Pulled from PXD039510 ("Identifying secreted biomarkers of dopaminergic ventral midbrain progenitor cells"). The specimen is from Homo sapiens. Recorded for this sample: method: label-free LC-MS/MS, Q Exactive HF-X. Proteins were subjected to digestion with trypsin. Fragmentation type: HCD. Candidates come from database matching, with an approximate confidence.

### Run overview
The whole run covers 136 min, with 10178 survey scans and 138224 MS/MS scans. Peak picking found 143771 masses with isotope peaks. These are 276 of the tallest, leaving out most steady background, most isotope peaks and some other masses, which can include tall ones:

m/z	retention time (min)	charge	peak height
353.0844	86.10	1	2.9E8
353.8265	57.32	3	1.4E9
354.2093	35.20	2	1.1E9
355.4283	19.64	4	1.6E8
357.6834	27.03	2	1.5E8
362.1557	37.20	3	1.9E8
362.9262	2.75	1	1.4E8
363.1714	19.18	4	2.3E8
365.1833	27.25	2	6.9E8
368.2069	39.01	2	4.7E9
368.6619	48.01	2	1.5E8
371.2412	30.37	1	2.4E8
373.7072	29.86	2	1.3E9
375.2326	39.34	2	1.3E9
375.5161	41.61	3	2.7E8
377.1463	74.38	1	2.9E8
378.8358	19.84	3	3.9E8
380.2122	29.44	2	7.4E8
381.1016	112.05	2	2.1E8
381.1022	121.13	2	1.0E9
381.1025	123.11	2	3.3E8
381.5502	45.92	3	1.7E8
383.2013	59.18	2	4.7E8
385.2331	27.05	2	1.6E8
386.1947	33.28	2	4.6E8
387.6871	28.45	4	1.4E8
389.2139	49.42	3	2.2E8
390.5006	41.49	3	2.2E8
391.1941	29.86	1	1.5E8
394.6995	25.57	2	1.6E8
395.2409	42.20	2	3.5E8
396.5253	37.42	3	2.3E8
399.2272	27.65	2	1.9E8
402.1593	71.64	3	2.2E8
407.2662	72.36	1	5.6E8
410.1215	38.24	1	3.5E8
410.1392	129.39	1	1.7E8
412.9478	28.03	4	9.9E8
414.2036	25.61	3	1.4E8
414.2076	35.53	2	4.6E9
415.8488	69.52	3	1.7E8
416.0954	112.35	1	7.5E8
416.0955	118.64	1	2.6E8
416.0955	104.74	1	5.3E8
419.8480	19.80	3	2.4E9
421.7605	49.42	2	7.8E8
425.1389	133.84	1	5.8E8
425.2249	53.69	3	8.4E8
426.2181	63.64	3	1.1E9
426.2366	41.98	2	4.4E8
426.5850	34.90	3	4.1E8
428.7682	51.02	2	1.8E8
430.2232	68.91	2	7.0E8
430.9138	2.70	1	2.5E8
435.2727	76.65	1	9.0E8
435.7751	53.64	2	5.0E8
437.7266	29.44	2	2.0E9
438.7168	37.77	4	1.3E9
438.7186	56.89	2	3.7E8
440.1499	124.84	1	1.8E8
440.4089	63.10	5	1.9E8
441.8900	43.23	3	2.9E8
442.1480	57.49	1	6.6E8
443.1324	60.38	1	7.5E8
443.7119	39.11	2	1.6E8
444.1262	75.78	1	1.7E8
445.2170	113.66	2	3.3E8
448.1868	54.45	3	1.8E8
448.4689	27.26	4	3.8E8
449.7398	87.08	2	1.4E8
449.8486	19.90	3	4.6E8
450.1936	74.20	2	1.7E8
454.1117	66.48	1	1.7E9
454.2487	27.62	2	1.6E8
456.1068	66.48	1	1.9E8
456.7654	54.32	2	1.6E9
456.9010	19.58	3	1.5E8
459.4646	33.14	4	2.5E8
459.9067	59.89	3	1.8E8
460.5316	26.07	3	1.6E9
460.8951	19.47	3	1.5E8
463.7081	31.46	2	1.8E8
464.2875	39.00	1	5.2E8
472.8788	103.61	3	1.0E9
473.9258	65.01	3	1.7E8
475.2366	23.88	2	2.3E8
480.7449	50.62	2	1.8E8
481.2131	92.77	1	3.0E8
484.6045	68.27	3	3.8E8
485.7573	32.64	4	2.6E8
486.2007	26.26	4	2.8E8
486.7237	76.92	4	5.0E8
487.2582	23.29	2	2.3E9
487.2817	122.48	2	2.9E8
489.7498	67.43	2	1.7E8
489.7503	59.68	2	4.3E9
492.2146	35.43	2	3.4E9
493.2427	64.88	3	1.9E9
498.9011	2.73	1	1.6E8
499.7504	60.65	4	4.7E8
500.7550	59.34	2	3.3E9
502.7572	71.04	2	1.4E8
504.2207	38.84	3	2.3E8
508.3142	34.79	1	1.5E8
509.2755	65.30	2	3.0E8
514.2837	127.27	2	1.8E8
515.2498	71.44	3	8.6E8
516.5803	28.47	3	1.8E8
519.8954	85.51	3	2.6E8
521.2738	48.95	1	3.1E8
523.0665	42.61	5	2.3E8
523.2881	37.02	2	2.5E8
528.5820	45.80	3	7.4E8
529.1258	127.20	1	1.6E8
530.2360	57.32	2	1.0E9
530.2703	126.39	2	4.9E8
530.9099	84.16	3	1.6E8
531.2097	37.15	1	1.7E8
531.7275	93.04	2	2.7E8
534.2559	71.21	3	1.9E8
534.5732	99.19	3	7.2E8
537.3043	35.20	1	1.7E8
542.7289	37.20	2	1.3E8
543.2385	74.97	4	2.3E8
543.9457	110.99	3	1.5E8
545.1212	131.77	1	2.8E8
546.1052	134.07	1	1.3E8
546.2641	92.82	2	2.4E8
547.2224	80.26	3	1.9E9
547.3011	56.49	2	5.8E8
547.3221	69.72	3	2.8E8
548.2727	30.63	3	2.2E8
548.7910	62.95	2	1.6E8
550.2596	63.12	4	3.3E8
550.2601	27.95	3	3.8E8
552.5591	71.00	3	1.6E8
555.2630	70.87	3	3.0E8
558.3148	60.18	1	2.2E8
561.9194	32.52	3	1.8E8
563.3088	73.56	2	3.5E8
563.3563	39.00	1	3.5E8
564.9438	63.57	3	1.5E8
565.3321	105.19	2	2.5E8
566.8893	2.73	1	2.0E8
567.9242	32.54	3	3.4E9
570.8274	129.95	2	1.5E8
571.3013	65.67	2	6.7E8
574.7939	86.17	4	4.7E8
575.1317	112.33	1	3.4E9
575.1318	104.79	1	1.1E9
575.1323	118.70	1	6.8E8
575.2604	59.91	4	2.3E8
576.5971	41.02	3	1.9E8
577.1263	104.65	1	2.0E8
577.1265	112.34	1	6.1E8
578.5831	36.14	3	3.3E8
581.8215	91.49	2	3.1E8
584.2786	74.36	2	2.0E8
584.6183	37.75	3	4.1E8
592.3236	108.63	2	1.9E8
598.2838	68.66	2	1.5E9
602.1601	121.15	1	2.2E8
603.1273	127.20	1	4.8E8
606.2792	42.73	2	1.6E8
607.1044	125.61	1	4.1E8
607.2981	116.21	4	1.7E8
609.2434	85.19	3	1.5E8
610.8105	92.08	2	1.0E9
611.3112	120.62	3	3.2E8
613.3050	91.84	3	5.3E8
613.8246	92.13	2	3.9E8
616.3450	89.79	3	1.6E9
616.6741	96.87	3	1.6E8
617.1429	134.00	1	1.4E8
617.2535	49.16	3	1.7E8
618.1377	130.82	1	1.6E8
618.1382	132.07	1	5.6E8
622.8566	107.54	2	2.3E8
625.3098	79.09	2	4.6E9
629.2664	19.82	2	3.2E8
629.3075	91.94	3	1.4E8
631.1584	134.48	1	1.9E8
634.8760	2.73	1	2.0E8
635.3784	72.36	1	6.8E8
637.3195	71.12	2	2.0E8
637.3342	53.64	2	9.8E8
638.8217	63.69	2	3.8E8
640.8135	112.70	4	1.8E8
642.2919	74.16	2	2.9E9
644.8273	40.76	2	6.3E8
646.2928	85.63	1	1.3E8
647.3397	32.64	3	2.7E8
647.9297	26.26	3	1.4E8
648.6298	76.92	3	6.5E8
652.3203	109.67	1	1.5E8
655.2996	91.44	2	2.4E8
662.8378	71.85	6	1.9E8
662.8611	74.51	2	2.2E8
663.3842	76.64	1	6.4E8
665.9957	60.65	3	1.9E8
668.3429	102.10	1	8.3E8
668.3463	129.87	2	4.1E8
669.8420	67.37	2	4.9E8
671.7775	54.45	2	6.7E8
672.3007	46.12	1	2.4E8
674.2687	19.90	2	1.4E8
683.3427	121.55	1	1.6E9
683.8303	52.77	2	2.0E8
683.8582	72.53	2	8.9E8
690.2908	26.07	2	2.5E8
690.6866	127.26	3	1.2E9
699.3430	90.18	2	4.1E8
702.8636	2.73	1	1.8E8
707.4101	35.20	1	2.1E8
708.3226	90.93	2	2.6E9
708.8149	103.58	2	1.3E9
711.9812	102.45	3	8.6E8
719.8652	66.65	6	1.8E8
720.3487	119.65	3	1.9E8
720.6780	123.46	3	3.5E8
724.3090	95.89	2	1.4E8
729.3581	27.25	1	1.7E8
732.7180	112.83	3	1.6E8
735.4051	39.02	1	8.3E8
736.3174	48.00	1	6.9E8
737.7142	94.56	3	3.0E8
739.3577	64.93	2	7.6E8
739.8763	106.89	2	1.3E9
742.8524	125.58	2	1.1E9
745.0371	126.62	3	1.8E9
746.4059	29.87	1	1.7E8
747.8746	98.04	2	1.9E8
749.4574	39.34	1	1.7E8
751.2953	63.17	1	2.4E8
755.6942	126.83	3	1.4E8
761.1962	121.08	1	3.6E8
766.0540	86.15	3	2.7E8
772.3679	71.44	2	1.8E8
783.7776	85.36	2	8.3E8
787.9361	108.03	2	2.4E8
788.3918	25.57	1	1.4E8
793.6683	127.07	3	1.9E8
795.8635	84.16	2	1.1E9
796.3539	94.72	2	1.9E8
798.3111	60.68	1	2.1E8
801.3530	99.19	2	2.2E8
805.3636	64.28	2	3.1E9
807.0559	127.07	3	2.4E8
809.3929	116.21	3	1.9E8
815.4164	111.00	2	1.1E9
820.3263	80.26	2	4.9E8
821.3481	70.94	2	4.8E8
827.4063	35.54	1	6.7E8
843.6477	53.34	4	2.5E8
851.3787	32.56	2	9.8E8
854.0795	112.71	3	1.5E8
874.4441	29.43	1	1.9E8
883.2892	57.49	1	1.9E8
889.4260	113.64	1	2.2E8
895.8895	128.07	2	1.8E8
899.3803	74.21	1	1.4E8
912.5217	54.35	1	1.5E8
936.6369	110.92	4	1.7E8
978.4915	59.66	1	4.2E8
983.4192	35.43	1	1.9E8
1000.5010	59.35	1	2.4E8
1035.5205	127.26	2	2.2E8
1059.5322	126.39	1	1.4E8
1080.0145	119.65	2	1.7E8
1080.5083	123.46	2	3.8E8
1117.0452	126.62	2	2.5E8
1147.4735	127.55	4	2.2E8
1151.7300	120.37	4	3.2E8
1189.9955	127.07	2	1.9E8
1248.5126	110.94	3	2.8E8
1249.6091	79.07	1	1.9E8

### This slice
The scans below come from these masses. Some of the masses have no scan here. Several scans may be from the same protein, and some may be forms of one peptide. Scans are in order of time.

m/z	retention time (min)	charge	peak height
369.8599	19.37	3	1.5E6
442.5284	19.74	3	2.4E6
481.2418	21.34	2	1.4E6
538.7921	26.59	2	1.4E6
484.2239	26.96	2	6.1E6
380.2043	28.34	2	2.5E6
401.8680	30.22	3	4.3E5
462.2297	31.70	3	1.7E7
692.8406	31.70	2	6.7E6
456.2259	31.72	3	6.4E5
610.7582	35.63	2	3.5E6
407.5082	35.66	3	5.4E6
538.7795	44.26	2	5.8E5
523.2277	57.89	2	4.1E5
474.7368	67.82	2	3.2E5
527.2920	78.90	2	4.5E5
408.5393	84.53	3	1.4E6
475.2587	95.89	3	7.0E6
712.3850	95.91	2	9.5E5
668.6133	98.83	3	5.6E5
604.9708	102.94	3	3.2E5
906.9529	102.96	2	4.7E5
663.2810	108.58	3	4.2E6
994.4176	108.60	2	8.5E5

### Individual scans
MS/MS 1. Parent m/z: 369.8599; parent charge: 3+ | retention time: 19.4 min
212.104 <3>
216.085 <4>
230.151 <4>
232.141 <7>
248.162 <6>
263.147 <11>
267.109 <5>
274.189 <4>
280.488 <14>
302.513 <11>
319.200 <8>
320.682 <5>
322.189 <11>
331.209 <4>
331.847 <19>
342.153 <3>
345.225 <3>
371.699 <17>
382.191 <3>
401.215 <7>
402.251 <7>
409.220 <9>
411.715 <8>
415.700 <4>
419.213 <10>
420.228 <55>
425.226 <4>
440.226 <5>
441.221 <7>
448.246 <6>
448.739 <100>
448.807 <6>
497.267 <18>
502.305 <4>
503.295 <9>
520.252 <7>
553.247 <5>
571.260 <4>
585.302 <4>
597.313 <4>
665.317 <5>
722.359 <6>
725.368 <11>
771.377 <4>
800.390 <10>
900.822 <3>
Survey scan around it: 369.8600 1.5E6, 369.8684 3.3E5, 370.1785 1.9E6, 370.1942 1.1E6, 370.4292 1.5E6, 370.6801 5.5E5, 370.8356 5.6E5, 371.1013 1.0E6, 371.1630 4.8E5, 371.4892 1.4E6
Assigned peaks: 401.215 -> y3; 371.699 -> y7^2; 420.228 -> y8^2; 448.739 -> y9^2; 497.267 -> y10^2; 331.847 -> y10^3; 212.104 -> b3; 597.313 -> y5-NH3; 725.368 -> y7-NH3; 411.715 -> y8-NH3^2; 440.226 -> y9-NH3^2
ID: GGPGPGAGRPER
Certainty: highly likely
Also possible: none
Protein: Extracellular tyrosine-protein kinase PKDCC (PKDCC, Q504Y2)

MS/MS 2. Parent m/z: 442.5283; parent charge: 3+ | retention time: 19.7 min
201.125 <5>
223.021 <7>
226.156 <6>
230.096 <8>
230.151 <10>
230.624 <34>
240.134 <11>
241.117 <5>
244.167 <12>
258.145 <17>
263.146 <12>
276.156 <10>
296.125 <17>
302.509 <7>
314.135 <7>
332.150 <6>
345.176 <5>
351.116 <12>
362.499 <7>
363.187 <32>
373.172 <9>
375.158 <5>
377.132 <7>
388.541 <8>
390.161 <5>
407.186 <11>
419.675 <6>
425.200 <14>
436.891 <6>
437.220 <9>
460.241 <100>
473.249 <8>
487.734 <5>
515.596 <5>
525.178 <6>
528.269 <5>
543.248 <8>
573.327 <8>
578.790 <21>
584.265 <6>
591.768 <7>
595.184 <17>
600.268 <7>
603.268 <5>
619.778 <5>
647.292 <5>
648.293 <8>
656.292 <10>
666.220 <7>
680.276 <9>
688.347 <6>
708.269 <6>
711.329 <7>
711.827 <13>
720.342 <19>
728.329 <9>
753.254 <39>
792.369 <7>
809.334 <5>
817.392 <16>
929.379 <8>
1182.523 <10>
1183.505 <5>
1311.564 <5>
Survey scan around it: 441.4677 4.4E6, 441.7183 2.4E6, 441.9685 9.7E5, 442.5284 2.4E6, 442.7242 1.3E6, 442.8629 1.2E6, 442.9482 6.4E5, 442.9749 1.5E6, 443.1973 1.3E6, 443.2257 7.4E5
Assigned peaks: 276.156 -> y2; 363.187 -> y3; 460.241 -> y4; 230.624 -> y4^2; 573.327 -> y5; 688.347 -> y6; 817.392 -> y7; 473.249 -> y8^2; 584.265 -> y9^2; 619.778 -> y10^2; 753.254 -> b6; 377.132 -> b6^2; 258.145 -> y2-H2O; 345.176 -> y3-H2O; 296.125 -> internal-PSE-H2O; 314.135 -> internal-PSE; 351.116 -> internal-C(+119.00)K; 373.172 -> internal-KED; 595.184 -> internal-C(+119.00)KED
ID: SAC(+119.00)KEDIPSEK
Certainty: highly likely
Also possible: none
Protein: Astrocytic phosphoprotein PEA-15 (PEA15, Q15121)

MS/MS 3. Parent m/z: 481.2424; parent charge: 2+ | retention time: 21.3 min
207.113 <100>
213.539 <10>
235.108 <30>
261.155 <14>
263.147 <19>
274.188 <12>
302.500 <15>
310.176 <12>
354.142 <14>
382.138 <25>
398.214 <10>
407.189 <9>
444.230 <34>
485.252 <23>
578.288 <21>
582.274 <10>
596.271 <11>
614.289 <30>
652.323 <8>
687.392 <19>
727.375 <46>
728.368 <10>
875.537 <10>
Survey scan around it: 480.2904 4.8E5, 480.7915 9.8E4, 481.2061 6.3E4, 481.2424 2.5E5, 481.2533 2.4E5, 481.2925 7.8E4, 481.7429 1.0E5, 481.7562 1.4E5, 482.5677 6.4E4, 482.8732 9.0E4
Assigned peaks: 261.155 -> y2; 398.214 -> y3; 485.252 -> y4; 614.289 -> y5; 727.375 -> y6; 235.108 -> b2; 207.113 -> a2; 354.142 -> internal-ESH
ID: SFLESHNK
Certainty: almost certain
Also possible: none
Protein: Astrocytic phosphoprotein PEA-15 (PEA15, Q15121)

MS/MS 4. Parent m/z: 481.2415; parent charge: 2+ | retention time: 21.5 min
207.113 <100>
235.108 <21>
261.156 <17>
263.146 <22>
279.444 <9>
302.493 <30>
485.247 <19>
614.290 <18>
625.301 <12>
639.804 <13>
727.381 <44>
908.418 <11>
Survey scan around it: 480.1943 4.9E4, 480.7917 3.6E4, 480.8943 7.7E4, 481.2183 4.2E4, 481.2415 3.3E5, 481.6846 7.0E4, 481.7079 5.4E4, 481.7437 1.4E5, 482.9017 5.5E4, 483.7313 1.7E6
Same precursor as scan 3 and at about the same time. The peaks in common include scan 3's b2, y2, y4, y5 and y6.
Assigned peaks: 261.156 -> y2; 485.247 -> y4; 614.290 -> y5; 727.381 -> y6; 235.108 -> b2; 207.113 -> a2
ID: SFLESHNK
Certainty: almost certain
Also possible: none
Protein: Astrocytic phosphoprotein PEA-15 (PEA15, Q15121)

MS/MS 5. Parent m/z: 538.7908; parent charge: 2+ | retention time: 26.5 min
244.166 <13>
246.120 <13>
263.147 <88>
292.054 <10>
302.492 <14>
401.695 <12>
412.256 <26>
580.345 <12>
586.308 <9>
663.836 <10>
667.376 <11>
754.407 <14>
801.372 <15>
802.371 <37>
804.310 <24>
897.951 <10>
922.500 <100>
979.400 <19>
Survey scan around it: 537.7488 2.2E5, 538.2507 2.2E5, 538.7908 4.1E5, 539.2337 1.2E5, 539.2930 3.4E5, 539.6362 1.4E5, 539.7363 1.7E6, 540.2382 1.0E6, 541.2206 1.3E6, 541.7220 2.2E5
Assigned peaks: 244.166 -> y2; 412.256 -> y4; 580.345 -> y6; 667.376 -> y7; 754.407 -> y8; 922.500 -> y10
ID: GPPASSPAPAPK
Certainty: almost certain
Also possible: none
Protein: Zyxin (ZYX, Q15942)

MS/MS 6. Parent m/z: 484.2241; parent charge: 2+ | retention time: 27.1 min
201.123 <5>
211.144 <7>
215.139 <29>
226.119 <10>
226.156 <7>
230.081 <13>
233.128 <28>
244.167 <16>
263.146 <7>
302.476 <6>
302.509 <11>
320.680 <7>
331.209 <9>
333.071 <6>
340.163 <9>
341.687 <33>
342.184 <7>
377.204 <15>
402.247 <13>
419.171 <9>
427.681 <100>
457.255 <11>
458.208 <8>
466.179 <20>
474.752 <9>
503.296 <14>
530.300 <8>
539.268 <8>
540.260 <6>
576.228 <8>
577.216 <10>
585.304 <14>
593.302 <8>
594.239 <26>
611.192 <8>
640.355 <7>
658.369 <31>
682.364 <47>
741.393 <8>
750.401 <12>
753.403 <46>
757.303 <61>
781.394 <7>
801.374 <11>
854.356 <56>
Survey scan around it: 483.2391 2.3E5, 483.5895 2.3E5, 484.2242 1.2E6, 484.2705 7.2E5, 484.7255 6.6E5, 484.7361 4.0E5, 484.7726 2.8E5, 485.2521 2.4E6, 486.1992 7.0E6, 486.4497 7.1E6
Assigned peaks: 244.167 -> y2; 466.179 -> y3; 594.239 -> y4; 757.303 -> y5; 854.356 -> y6; 427.681 -> y6^2; 211.144 -> b2; 226.156 -> y2-H2O; 576.228 -> y4-H2O; 577.216 -> y4-NH3; 419.171 -> y6-NH3^2
ID: LPYQC(+119.00)PK
Certainty: highly likely
Also possible: none
Protein: Complement factor I (CFI, P05156)

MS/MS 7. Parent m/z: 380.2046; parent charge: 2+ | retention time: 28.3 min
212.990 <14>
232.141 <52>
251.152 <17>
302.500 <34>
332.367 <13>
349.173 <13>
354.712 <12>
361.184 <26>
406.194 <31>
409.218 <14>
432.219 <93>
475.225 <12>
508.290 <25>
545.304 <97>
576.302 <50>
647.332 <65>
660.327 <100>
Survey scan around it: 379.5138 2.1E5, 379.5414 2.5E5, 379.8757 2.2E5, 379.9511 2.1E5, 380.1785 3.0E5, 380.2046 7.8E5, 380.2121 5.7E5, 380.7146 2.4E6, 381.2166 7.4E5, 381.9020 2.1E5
Assigned peaks: 232.141 -> y2; 361.184 -> y3; 432.219 -> y4; 545.304 -> y5; 660.327 -> y6
ID: VDIAEGR
Certainty: almost certain
Also possible: none
Protein: Eukaryotic translation initiation factor 4H (EIF4H, Q15056)

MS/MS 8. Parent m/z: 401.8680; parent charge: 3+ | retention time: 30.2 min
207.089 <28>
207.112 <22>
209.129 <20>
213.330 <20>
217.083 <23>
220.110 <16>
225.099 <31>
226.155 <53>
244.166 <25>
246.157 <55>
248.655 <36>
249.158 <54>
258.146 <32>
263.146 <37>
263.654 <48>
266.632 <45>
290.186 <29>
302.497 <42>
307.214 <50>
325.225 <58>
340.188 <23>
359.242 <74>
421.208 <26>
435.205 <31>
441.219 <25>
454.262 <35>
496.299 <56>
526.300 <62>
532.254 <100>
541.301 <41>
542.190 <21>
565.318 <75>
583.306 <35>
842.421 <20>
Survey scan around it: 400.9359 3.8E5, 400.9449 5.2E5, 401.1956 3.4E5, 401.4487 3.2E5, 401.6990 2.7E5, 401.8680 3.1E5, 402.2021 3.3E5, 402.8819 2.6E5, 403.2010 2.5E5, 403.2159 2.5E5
Assigned peaks: 435.205 -> y3; 532.254 -> y4; 266.632 -> y4^2; 226.155 -> b2; 325.225 -> b3; 541.301 -> b5; 209.129 -> b2-NH3; 307.214 -> b3-H2O
ID: KPVSEMPMER
Certainty: highly likely
Also possible: none
Protein: Ephrin-B3 (EFNB3, Q15768)

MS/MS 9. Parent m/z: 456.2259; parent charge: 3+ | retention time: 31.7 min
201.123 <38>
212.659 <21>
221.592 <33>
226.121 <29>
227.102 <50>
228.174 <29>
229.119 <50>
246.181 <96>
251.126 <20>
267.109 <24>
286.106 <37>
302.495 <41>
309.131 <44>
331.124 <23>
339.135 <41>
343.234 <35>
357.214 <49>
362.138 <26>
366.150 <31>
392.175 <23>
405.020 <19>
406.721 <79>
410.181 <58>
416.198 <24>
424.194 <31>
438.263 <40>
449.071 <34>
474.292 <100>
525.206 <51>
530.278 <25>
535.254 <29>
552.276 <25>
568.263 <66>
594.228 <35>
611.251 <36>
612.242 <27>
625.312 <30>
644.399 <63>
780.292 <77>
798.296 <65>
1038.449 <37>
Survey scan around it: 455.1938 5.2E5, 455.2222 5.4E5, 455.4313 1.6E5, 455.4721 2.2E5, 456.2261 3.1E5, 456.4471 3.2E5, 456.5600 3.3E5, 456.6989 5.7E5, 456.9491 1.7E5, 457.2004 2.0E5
Assigned peaks: 246.181 -> y2; 474.292 -> y4; 644.399 -> y6; 309.131 -> b3; 410.181 -> b4; 525.206 -> b5; 612.242 -> b6; 362.138 -> b7^2; 780.292 -> b8; 357.214 -> y3-H2O; 594.228 -> b6-H2O; 331.124 -> internal-NTD
ID: HGNTDSE(-18.01)GIVEVK
Certainty: more likely than not
Also possible: HGNTDS(-18.01)EGIVEVK (less likely)
The doubt is over which residue is modified.
Protein: Complement factor I (CFI, P05156)

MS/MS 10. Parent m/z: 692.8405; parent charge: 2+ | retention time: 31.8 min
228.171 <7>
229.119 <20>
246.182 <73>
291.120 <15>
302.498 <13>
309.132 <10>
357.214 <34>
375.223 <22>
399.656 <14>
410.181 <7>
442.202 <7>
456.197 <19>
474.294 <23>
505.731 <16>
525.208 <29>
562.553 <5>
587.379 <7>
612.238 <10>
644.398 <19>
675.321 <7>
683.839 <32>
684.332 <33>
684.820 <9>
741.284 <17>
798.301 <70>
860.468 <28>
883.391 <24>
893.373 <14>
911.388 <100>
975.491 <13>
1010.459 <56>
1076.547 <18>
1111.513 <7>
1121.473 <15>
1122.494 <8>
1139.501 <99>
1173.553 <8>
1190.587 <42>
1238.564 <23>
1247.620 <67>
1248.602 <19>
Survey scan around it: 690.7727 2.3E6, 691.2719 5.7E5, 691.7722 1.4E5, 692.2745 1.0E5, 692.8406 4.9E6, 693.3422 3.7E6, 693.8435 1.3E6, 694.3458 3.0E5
Assigned peaks: 246.182 -> y2; 375.223 -> y3; 474.294 -> y4; 587.379 -> y5; 644.398 -> y6; 860.468 -> y8; 975.491 -> y9; 1076.547 -> y10; 1190.587 -> y11; 1247.620 -> y12; 309.132 -> b3; 410.181 -> b4; 525.208 -> b5; 612.238 -> b6; 741.284 -> b7; 798.301 -> b8; 399.656 -> b8^2; 911.388 -> b9; 456.197 -> b9^2; 1010.459 -> b10; 505.731 -> b10^2; 1139.501 -> b11; 1238.564 -> b12; 228.171 -> y2-H2O; 357.214 -> y3-H2O; 1173.553 -> y11-NH3; 291.120 -> b3-H2O; 893.373 -> b9-H2O; 1121.473 -> b11-H2O; 883.391 -> a9; 683.839 -> precursor-H2O^2; 684.332 -> precursor-NH3^2; 229.119 -> internal-VE
ID: HGNTDSEGIVEVK
Certainty: almost certain
Also possible: none
Protein: Complement factor I (CFI, P05156)

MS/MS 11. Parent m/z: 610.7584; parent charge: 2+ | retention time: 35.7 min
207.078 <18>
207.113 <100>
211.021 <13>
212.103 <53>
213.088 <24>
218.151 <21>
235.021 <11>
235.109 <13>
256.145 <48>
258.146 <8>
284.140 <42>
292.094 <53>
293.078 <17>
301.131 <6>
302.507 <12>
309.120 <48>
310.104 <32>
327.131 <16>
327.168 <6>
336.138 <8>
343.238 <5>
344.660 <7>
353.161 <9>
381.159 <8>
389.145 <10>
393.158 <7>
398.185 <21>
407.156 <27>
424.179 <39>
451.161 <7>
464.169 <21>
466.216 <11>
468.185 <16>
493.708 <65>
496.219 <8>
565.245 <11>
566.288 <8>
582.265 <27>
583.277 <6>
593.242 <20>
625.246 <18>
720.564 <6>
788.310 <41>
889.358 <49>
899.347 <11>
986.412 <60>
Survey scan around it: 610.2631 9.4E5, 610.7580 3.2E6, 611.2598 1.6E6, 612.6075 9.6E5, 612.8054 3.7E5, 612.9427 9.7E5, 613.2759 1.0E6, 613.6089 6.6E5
Assigned peaks: 625.246 -> y4; 788.310 -> y5; 889.358 -> y6; 986.412 -> y7; 493.708 -> y7^2; 235.109 -> b2; 258.146 -> y2-NH3; 207.113 -> a2
ID: SFPTYC(+119.00)QQK
Certainty: highly likely
Also possible: none
Protein: Complement factor I (CFI, P05156)

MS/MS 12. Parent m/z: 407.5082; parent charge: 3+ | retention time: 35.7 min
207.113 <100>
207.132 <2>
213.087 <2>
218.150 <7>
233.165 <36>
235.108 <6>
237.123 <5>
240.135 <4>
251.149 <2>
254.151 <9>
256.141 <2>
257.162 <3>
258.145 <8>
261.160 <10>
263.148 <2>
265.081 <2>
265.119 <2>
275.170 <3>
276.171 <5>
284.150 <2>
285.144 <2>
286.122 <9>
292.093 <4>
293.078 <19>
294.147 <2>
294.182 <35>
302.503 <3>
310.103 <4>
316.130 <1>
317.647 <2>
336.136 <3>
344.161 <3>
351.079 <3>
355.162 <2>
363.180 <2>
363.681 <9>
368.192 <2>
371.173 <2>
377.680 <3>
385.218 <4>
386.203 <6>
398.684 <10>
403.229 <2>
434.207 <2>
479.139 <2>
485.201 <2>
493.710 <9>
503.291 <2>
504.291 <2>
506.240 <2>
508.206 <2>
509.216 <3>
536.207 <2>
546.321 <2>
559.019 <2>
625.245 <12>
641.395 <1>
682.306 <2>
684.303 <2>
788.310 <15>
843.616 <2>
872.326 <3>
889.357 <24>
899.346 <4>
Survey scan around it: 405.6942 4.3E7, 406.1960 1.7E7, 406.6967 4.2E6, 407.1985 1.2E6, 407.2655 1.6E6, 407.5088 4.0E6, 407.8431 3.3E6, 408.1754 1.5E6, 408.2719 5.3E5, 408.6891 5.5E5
Same neutral mass as scan 11, at another charge and at about the same time. Recurring here: that scan's b2, y4, y5, y6 and y7^2.
Assigned peaks: 275.170 -> y2; 403.229 -> y3; 625.245 -> y4; 788.310 -> y5; 889.357 -> y6; 493.710 -> y7^2; 235.108 -> b2; 257.162 -> y2-H2O; 258.145 -> y2-NH3; 385.218 -> y3-H2O; 386.203 -> y3-NH3; 872.326 -> y6-NH3; 485.201 -> y7-NH3^2; 207.113 -> a2; 237.123 -> internal-TY-CO; 265.119 -> internal-TY; 351.079 -> internal-C(+119.00)Q; 479.139 -> internal-C(+119.00)QQ
ID: SFPTYC(+119.00)QQK
Certainty: highly likely
Also possible: none
Protein: Complement factor I (CFI, P05156)

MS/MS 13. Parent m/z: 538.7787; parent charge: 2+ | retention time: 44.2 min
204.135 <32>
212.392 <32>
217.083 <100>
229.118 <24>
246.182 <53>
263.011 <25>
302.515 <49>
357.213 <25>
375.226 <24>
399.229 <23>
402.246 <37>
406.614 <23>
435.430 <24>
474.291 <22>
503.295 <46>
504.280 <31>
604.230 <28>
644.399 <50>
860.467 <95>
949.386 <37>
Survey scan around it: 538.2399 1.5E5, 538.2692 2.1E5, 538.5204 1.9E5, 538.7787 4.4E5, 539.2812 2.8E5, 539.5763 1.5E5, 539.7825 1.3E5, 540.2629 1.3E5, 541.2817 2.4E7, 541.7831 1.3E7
Compared with scan 10, this peptide measures about 308.12 Da lighter. The peaks in common include scan 10's y2, y3, y4, y6 and y8. Moved by the same mass: scan 10's b5 to 217.083 (b2 here).
Assigned peaks: 246.182 -> y2; 375.226 -> y3; 474.291 -> y4; 644.399 -> y6; 860.467 -> y8; 217.083 -> b2; 357.213 -> y3-H2O; 229.118 -> internal-VE
ID: TDSEGIVEVK
Certainty: almost certain
Also possible: none
Protein: Complement factor I (CFI, P05156)

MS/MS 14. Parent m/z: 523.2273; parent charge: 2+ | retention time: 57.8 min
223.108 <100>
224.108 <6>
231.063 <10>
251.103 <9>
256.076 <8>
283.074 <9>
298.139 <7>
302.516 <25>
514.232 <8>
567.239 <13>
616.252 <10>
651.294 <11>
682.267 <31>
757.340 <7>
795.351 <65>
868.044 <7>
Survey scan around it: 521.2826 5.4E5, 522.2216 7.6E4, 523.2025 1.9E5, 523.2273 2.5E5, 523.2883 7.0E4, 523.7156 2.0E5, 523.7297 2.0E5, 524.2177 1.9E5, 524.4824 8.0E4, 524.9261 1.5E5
Assigned peaks: 651.294 -> y6; 795.351 -> y8; 251.103 -> b2; 223.108 -> a2
ID: YSGSKTDSSN
Certainty: about even
Also possible: none
Protein: Glutamate--cysteine ligase catalytic subunit (GCLC, P48506), if the peptide is right

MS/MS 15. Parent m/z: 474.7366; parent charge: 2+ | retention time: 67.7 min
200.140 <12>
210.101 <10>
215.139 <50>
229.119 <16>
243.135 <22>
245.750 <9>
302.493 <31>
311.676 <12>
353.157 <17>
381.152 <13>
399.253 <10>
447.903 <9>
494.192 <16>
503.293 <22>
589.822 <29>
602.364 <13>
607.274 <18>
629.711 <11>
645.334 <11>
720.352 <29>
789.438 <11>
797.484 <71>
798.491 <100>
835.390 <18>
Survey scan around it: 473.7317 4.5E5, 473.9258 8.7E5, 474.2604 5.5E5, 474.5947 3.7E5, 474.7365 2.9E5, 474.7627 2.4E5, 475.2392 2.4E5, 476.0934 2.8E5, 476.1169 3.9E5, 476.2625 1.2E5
Assigned peaks: 494.192 -> y3; 607.274 -> y4; 720.352 -> y5; 835.390 -> y6; 229.119 -> b2
ID: LDIIC(+119.00)PR
Certainty: about even
Also possible: LDLLC(+119.00)PR (about even)
The sequence fits with Ile and with Leu.
Protein: Ephrin-B3 (EFNB3, Q15768) (or a close relative)

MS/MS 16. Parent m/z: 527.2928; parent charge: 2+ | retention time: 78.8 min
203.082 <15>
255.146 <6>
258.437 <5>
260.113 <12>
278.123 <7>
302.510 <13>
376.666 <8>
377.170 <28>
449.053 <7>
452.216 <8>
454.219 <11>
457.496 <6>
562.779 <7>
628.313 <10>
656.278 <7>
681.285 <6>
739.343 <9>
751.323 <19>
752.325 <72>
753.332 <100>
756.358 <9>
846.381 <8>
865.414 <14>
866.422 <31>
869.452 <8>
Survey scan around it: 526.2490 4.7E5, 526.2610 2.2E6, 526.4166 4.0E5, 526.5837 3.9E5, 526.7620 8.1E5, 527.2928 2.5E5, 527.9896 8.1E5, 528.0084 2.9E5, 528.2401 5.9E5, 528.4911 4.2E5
Assigned peaks: 628.313 -> y5; 756.358 -> y6; 869.452 -> y7; 739.343 -> y6-NH3
ID: LAIQFGNYK
Certainty: highly likely
Also possible: none
Protein: Biglycan (BGN, P21810)

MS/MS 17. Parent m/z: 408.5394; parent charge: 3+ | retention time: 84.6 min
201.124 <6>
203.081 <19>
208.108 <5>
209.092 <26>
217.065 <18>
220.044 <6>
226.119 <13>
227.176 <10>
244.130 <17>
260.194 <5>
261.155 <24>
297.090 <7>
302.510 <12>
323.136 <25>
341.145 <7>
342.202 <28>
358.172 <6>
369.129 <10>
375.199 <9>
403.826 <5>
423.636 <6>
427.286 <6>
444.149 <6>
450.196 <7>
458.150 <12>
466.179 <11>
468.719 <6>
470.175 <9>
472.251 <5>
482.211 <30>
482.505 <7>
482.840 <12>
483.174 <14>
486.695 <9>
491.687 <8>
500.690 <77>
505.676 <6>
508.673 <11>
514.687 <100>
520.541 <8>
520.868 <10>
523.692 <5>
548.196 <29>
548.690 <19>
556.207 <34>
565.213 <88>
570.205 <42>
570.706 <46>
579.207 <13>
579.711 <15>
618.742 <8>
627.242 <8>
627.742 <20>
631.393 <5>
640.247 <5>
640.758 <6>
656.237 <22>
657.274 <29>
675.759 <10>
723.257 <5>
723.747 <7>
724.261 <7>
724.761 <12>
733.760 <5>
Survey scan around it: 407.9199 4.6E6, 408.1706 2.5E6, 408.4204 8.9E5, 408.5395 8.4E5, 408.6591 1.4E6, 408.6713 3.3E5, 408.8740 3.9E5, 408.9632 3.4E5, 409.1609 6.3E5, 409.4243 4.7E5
Assigned peaks: 369.129 -> y2; 470.175 -> y3; 656.237 -> y5; 227.176 -> b2; 342.202 -> b3
ID: ILDILGETC(+119.00)K
Certainty: about even
Also possible: none
Protein: Scaffold attachment factor B1 (SAFB, Q15424) (or a close relative), if the peptide is right

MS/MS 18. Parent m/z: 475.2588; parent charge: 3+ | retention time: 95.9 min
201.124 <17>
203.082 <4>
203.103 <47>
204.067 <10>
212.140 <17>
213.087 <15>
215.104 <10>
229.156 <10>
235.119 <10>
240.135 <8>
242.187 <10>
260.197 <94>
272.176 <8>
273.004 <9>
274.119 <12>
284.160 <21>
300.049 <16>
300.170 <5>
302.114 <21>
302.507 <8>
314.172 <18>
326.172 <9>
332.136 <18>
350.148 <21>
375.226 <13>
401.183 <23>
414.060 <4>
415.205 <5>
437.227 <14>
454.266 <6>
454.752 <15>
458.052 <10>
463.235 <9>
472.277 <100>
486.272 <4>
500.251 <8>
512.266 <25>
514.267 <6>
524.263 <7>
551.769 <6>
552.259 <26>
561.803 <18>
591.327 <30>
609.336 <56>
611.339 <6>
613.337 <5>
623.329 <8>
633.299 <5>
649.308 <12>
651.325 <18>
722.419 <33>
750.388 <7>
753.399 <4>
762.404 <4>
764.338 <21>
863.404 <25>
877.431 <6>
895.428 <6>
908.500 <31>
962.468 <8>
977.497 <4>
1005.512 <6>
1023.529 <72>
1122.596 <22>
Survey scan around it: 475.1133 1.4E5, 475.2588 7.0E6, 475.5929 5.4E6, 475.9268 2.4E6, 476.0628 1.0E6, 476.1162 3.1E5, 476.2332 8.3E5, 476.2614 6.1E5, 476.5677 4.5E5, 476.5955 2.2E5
Assigned peaks: 260.197 -> y2; 375.226 -> y3; 472.277 -> y4; 609.336 -> y5; 722.419 -> y6; 908.500 -> y7; 454.752 -> y7^2; 1023.529 -> y8; 512.266 -> y8^2; 1122.596 -> y9; 561.803 -> y9^2; 611.339 -> y10^2; 203.103 -> b2; 242.187 -> y2-H2O; 454.266 -> y4-H2O; 591.327 -> y5-H2O; 1005.512 -> y8-H2O; 284.160 -> b3-H2O; 201.124 -> internal-TV; 213.087 -> internal-PD; 215.104 -> internal-VD; 235.119 -> internal-HP; 272.176 -> internal-WI-CO; 274.119 -> internal-DW-CO; 300.170 -> internal-WI; 302.114 -> internal-DW; 314.172 -> internal-VVD; 326.172 -> internal-PDL; 350.148 -> internal-HPD; 401.183 -> internal-VDW; 437.227 -> internal-WIH; 500.251 -> internal-VVDW; 514.267 -> internal-VDWI; 552.259 -> internal-DWIH
ID: TTVVDWIHPDLK
Certainty: almost certain
Also possible: none
Protein: Complement factor I (CFI, P05156)

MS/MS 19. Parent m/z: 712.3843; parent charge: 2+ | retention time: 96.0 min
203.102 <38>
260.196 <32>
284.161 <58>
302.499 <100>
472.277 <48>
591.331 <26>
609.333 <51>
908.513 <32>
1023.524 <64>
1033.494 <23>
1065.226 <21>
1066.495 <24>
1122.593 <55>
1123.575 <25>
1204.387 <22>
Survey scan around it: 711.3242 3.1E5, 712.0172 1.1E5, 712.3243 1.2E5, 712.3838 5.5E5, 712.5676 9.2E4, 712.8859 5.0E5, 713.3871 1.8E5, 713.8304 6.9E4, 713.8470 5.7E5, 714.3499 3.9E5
The same neutral mass as scan 18, at another charge and at about the same time. Shared peaks include scan 18's b2, y2, y4, y5, y8 and y9.
Assigned peaks: 260.196 -> y2; 472.277 -> y4; 609.333 -> y5; 1023.524 -> y8; 1122.593 -> y9; 203.102 -> b2; 284.161 -> b3-H2O
ID: TTVVDWIHPDLK
Certainty: almost certain
Also possible: none
Protein: Complement factor I (CFI, P05156)

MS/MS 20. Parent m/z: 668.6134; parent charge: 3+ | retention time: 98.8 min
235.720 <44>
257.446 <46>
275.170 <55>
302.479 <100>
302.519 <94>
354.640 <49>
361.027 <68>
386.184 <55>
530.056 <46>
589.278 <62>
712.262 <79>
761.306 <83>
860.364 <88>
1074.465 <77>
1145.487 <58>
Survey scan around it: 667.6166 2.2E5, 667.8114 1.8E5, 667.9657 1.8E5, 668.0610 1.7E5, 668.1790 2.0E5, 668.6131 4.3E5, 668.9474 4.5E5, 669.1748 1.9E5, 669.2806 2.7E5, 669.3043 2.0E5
Assigned peaks: 275.170 -> y2; 761.306 -> y5; 860.364 -> y6; 1074.465 -> y8; 1145.487 -> y9; 712.262 -> b6
ID: TM(+15.99)GYQDFADVVC(+119.00)YTQK
Certainty: about even
Also possible: none
Protein: Complement factor I (CFI, P05156), if the peptide is right

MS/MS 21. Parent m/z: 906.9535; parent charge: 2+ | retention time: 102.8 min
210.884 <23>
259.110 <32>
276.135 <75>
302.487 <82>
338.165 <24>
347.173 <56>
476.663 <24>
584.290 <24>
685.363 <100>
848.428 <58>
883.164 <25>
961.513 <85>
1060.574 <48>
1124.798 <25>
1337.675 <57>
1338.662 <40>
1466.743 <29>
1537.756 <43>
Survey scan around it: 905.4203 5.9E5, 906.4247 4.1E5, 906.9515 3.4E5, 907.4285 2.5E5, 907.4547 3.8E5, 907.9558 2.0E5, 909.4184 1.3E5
Assigned peaks: 685.363 -> y6; 848.428 -> y7; 961.513 -> y8; 1060.574 -> y9; 1337.675 -> y12; 1537.756 -> y14; 276.135 -> b2; 347.173 -> b3; 1466.743 -> b13; 259.110 -> b2-NH3
ID: FQAEGGYVLYPQIGDR
Certainty: almost certain
Also possible: none
Protein: Ephrin-B3 (EFNB3, Q15768)

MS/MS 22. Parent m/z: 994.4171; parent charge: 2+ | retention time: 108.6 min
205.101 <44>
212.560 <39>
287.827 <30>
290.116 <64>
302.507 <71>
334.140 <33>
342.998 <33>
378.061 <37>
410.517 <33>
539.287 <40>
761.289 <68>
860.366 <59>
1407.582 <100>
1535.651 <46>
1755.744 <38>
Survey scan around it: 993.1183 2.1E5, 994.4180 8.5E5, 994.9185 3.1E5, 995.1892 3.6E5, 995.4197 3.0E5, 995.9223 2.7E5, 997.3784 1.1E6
Assigned peaks: 539.287 -> y4; 761.289 -> y5; 860.366 -> y6; 1407.582 -> y11; 1535.651 -> y12; 1755.744 -> y14; 290.116 -> b3; 205.101 -> a2; 334.140 -> internal-DFA
ID: TMGYQDFADVVC(+119.00)YTQK
Certainty: about even
Also possible: none
Protein: Complement factor I (CFI, P05156), if the peptide is right

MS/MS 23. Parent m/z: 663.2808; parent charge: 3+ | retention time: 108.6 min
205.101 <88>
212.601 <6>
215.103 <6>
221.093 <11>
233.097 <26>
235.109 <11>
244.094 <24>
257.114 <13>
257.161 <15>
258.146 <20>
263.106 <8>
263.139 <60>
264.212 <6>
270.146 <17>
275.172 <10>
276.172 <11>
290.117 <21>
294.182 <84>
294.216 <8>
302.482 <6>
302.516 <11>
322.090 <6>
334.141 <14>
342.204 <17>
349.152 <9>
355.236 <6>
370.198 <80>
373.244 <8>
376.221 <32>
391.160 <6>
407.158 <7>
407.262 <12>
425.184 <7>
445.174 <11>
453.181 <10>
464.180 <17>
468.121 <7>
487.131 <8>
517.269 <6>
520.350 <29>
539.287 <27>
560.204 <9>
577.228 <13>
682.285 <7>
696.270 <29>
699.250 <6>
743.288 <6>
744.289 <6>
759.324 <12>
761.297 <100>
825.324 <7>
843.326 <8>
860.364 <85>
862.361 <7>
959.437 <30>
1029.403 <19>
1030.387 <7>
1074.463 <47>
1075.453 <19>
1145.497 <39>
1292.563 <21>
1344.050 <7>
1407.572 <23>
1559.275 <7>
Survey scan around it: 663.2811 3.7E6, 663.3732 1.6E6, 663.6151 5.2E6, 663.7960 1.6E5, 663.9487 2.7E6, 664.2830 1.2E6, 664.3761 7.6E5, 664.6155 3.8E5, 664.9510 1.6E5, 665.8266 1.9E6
Assigned peaks: 275.172 -> y2; 376.221 -> y3; 539.287 -> y4; 270.146 -> y4^2; 761.297 -> y5; 860.364 -> y6; 959.437 -> y7; 1074.463 -> y8; 1145.497 -> y9; 1292.563 -> y10; 233.097 -> b2; 290.117 -> b3; 453.181 -> b4; 696.270 -> b6; 843.326 -> b7; 1029.403 -> b9; 257.161 -> y2-H2O; 258.146 -> y2-NH3; 743.288 -> y5-H2O; 759.324 -> y12-H2O^2; 825.324 -> b7-H2O; 205.101 -> a2; 425.184 -> a4; 215.103 -> internal-DV; 221.093 -> internal-GY; 244.094 -> internal-QD; 322.090 -> internal-VC(+119.00); 334.141 -> internal-DFA; 349.152 -> internal-GYQ; 391.160 -> internal-QDF; 407.158 -> internal-YQD; 464.180 -> internal-GYQD; 487.131 -> internal-C(+119.00)YT
ID: TMGYQDFADVVC(+119.00)YTQK
Certainty: highly likely
Also possible: none
Protein: Complement factor I (CFI, P05156)

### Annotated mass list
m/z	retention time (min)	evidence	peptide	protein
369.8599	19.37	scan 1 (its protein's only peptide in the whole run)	GGPGPGAGRPER	PKDCC (rests on one peptide)
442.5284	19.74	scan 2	SAC(+119.00)KEDIPSEK	PEA15
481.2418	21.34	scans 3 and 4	SFLESHNK	PEA15
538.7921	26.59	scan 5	GPPASSPAPAPK	ZYX
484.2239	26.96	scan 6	LPYQC(+119.00)PK	CFI
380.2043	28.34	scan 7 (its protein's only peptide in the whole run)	VDIAEGR	EIF4H (rests on one peptide)
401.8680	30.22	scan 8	KPVSEMPMER	EFNB3
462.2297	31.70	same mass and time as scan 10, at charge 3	HGNTDSEGIVEVK	CFI
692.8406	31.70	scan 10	HGNTDSEGIVEVK	CFI
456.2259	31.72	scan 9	HGNTDSE(-18.01)GIVEVK (site uncertain)	CFI
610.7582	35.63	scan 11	SFPTYC(+119.00)QQK	CFI
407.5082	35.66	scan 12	SFPTYC(+119.00)QQK	CFI
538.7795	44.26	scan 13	TDSEGIVEVK	CFI
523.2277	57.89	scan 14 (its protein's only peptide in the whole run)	YSGSKTDSSN (uncertain)	GCLC, if the peptide is right (rests on one peptide)
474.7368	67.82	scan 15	LDIIC(+119.00)PR (I or L uncertain)	EFNB3 (or a close relative)
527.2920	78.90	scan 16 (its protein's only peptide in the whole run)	LAIQFGNYK	BGN (rests on one peptide)
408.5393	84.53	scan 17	ILDILGETC(+119.00)K (only a guess)	SAFB (or a close relative), if the peptide is right
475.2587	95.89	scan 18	TTVVDWIHPDLK	CFI
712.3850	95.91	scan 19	TTVVDWIHPDLK	CFI
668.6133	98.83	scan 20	TM(+15.99)GYQDFADVVC(+119.00)YTQK (only a guess)	CFI, if the peptide is right
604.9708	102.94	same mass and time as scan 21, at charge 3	FQAEGGYVLYPQIGDR	EFNB3
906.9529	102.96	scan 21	FQAEGGYVLYPQIGDR	EFNB3
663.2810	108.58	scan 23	TMGYQDFADVVC(+119.00)YTQK	CFI
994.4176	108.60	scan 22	TMGYQDFADVVC(+119.00)YTQK (only a guess)	CFI, if the peptide is right

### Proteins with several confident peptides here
- Scans 2, 3 and 4: 2 peptides of Astrocytic phosphoprotein PEA-15 (PEA15, Q15121). These scans cover residues 25-35 and 47-54 of its 130 residues.
- Scans 6, 9, 10, 11, 12, 13, 18, 19 and 23: 6 peptides of Complement factor I (CFI, P05156). These scans cover residues 63-69, 81-89, 118-130, 203-218 and 394-405 of its 583 residues. Scans 20 and 22 may belong here too.
- Scans 8, 15 and 21: 3 peptides of Ephrin-B3 (EFNB3, Q15768). These scans cover residues 42-64 and 179-188 of its 340 residues. 1 of the peptides could also come from a close relative.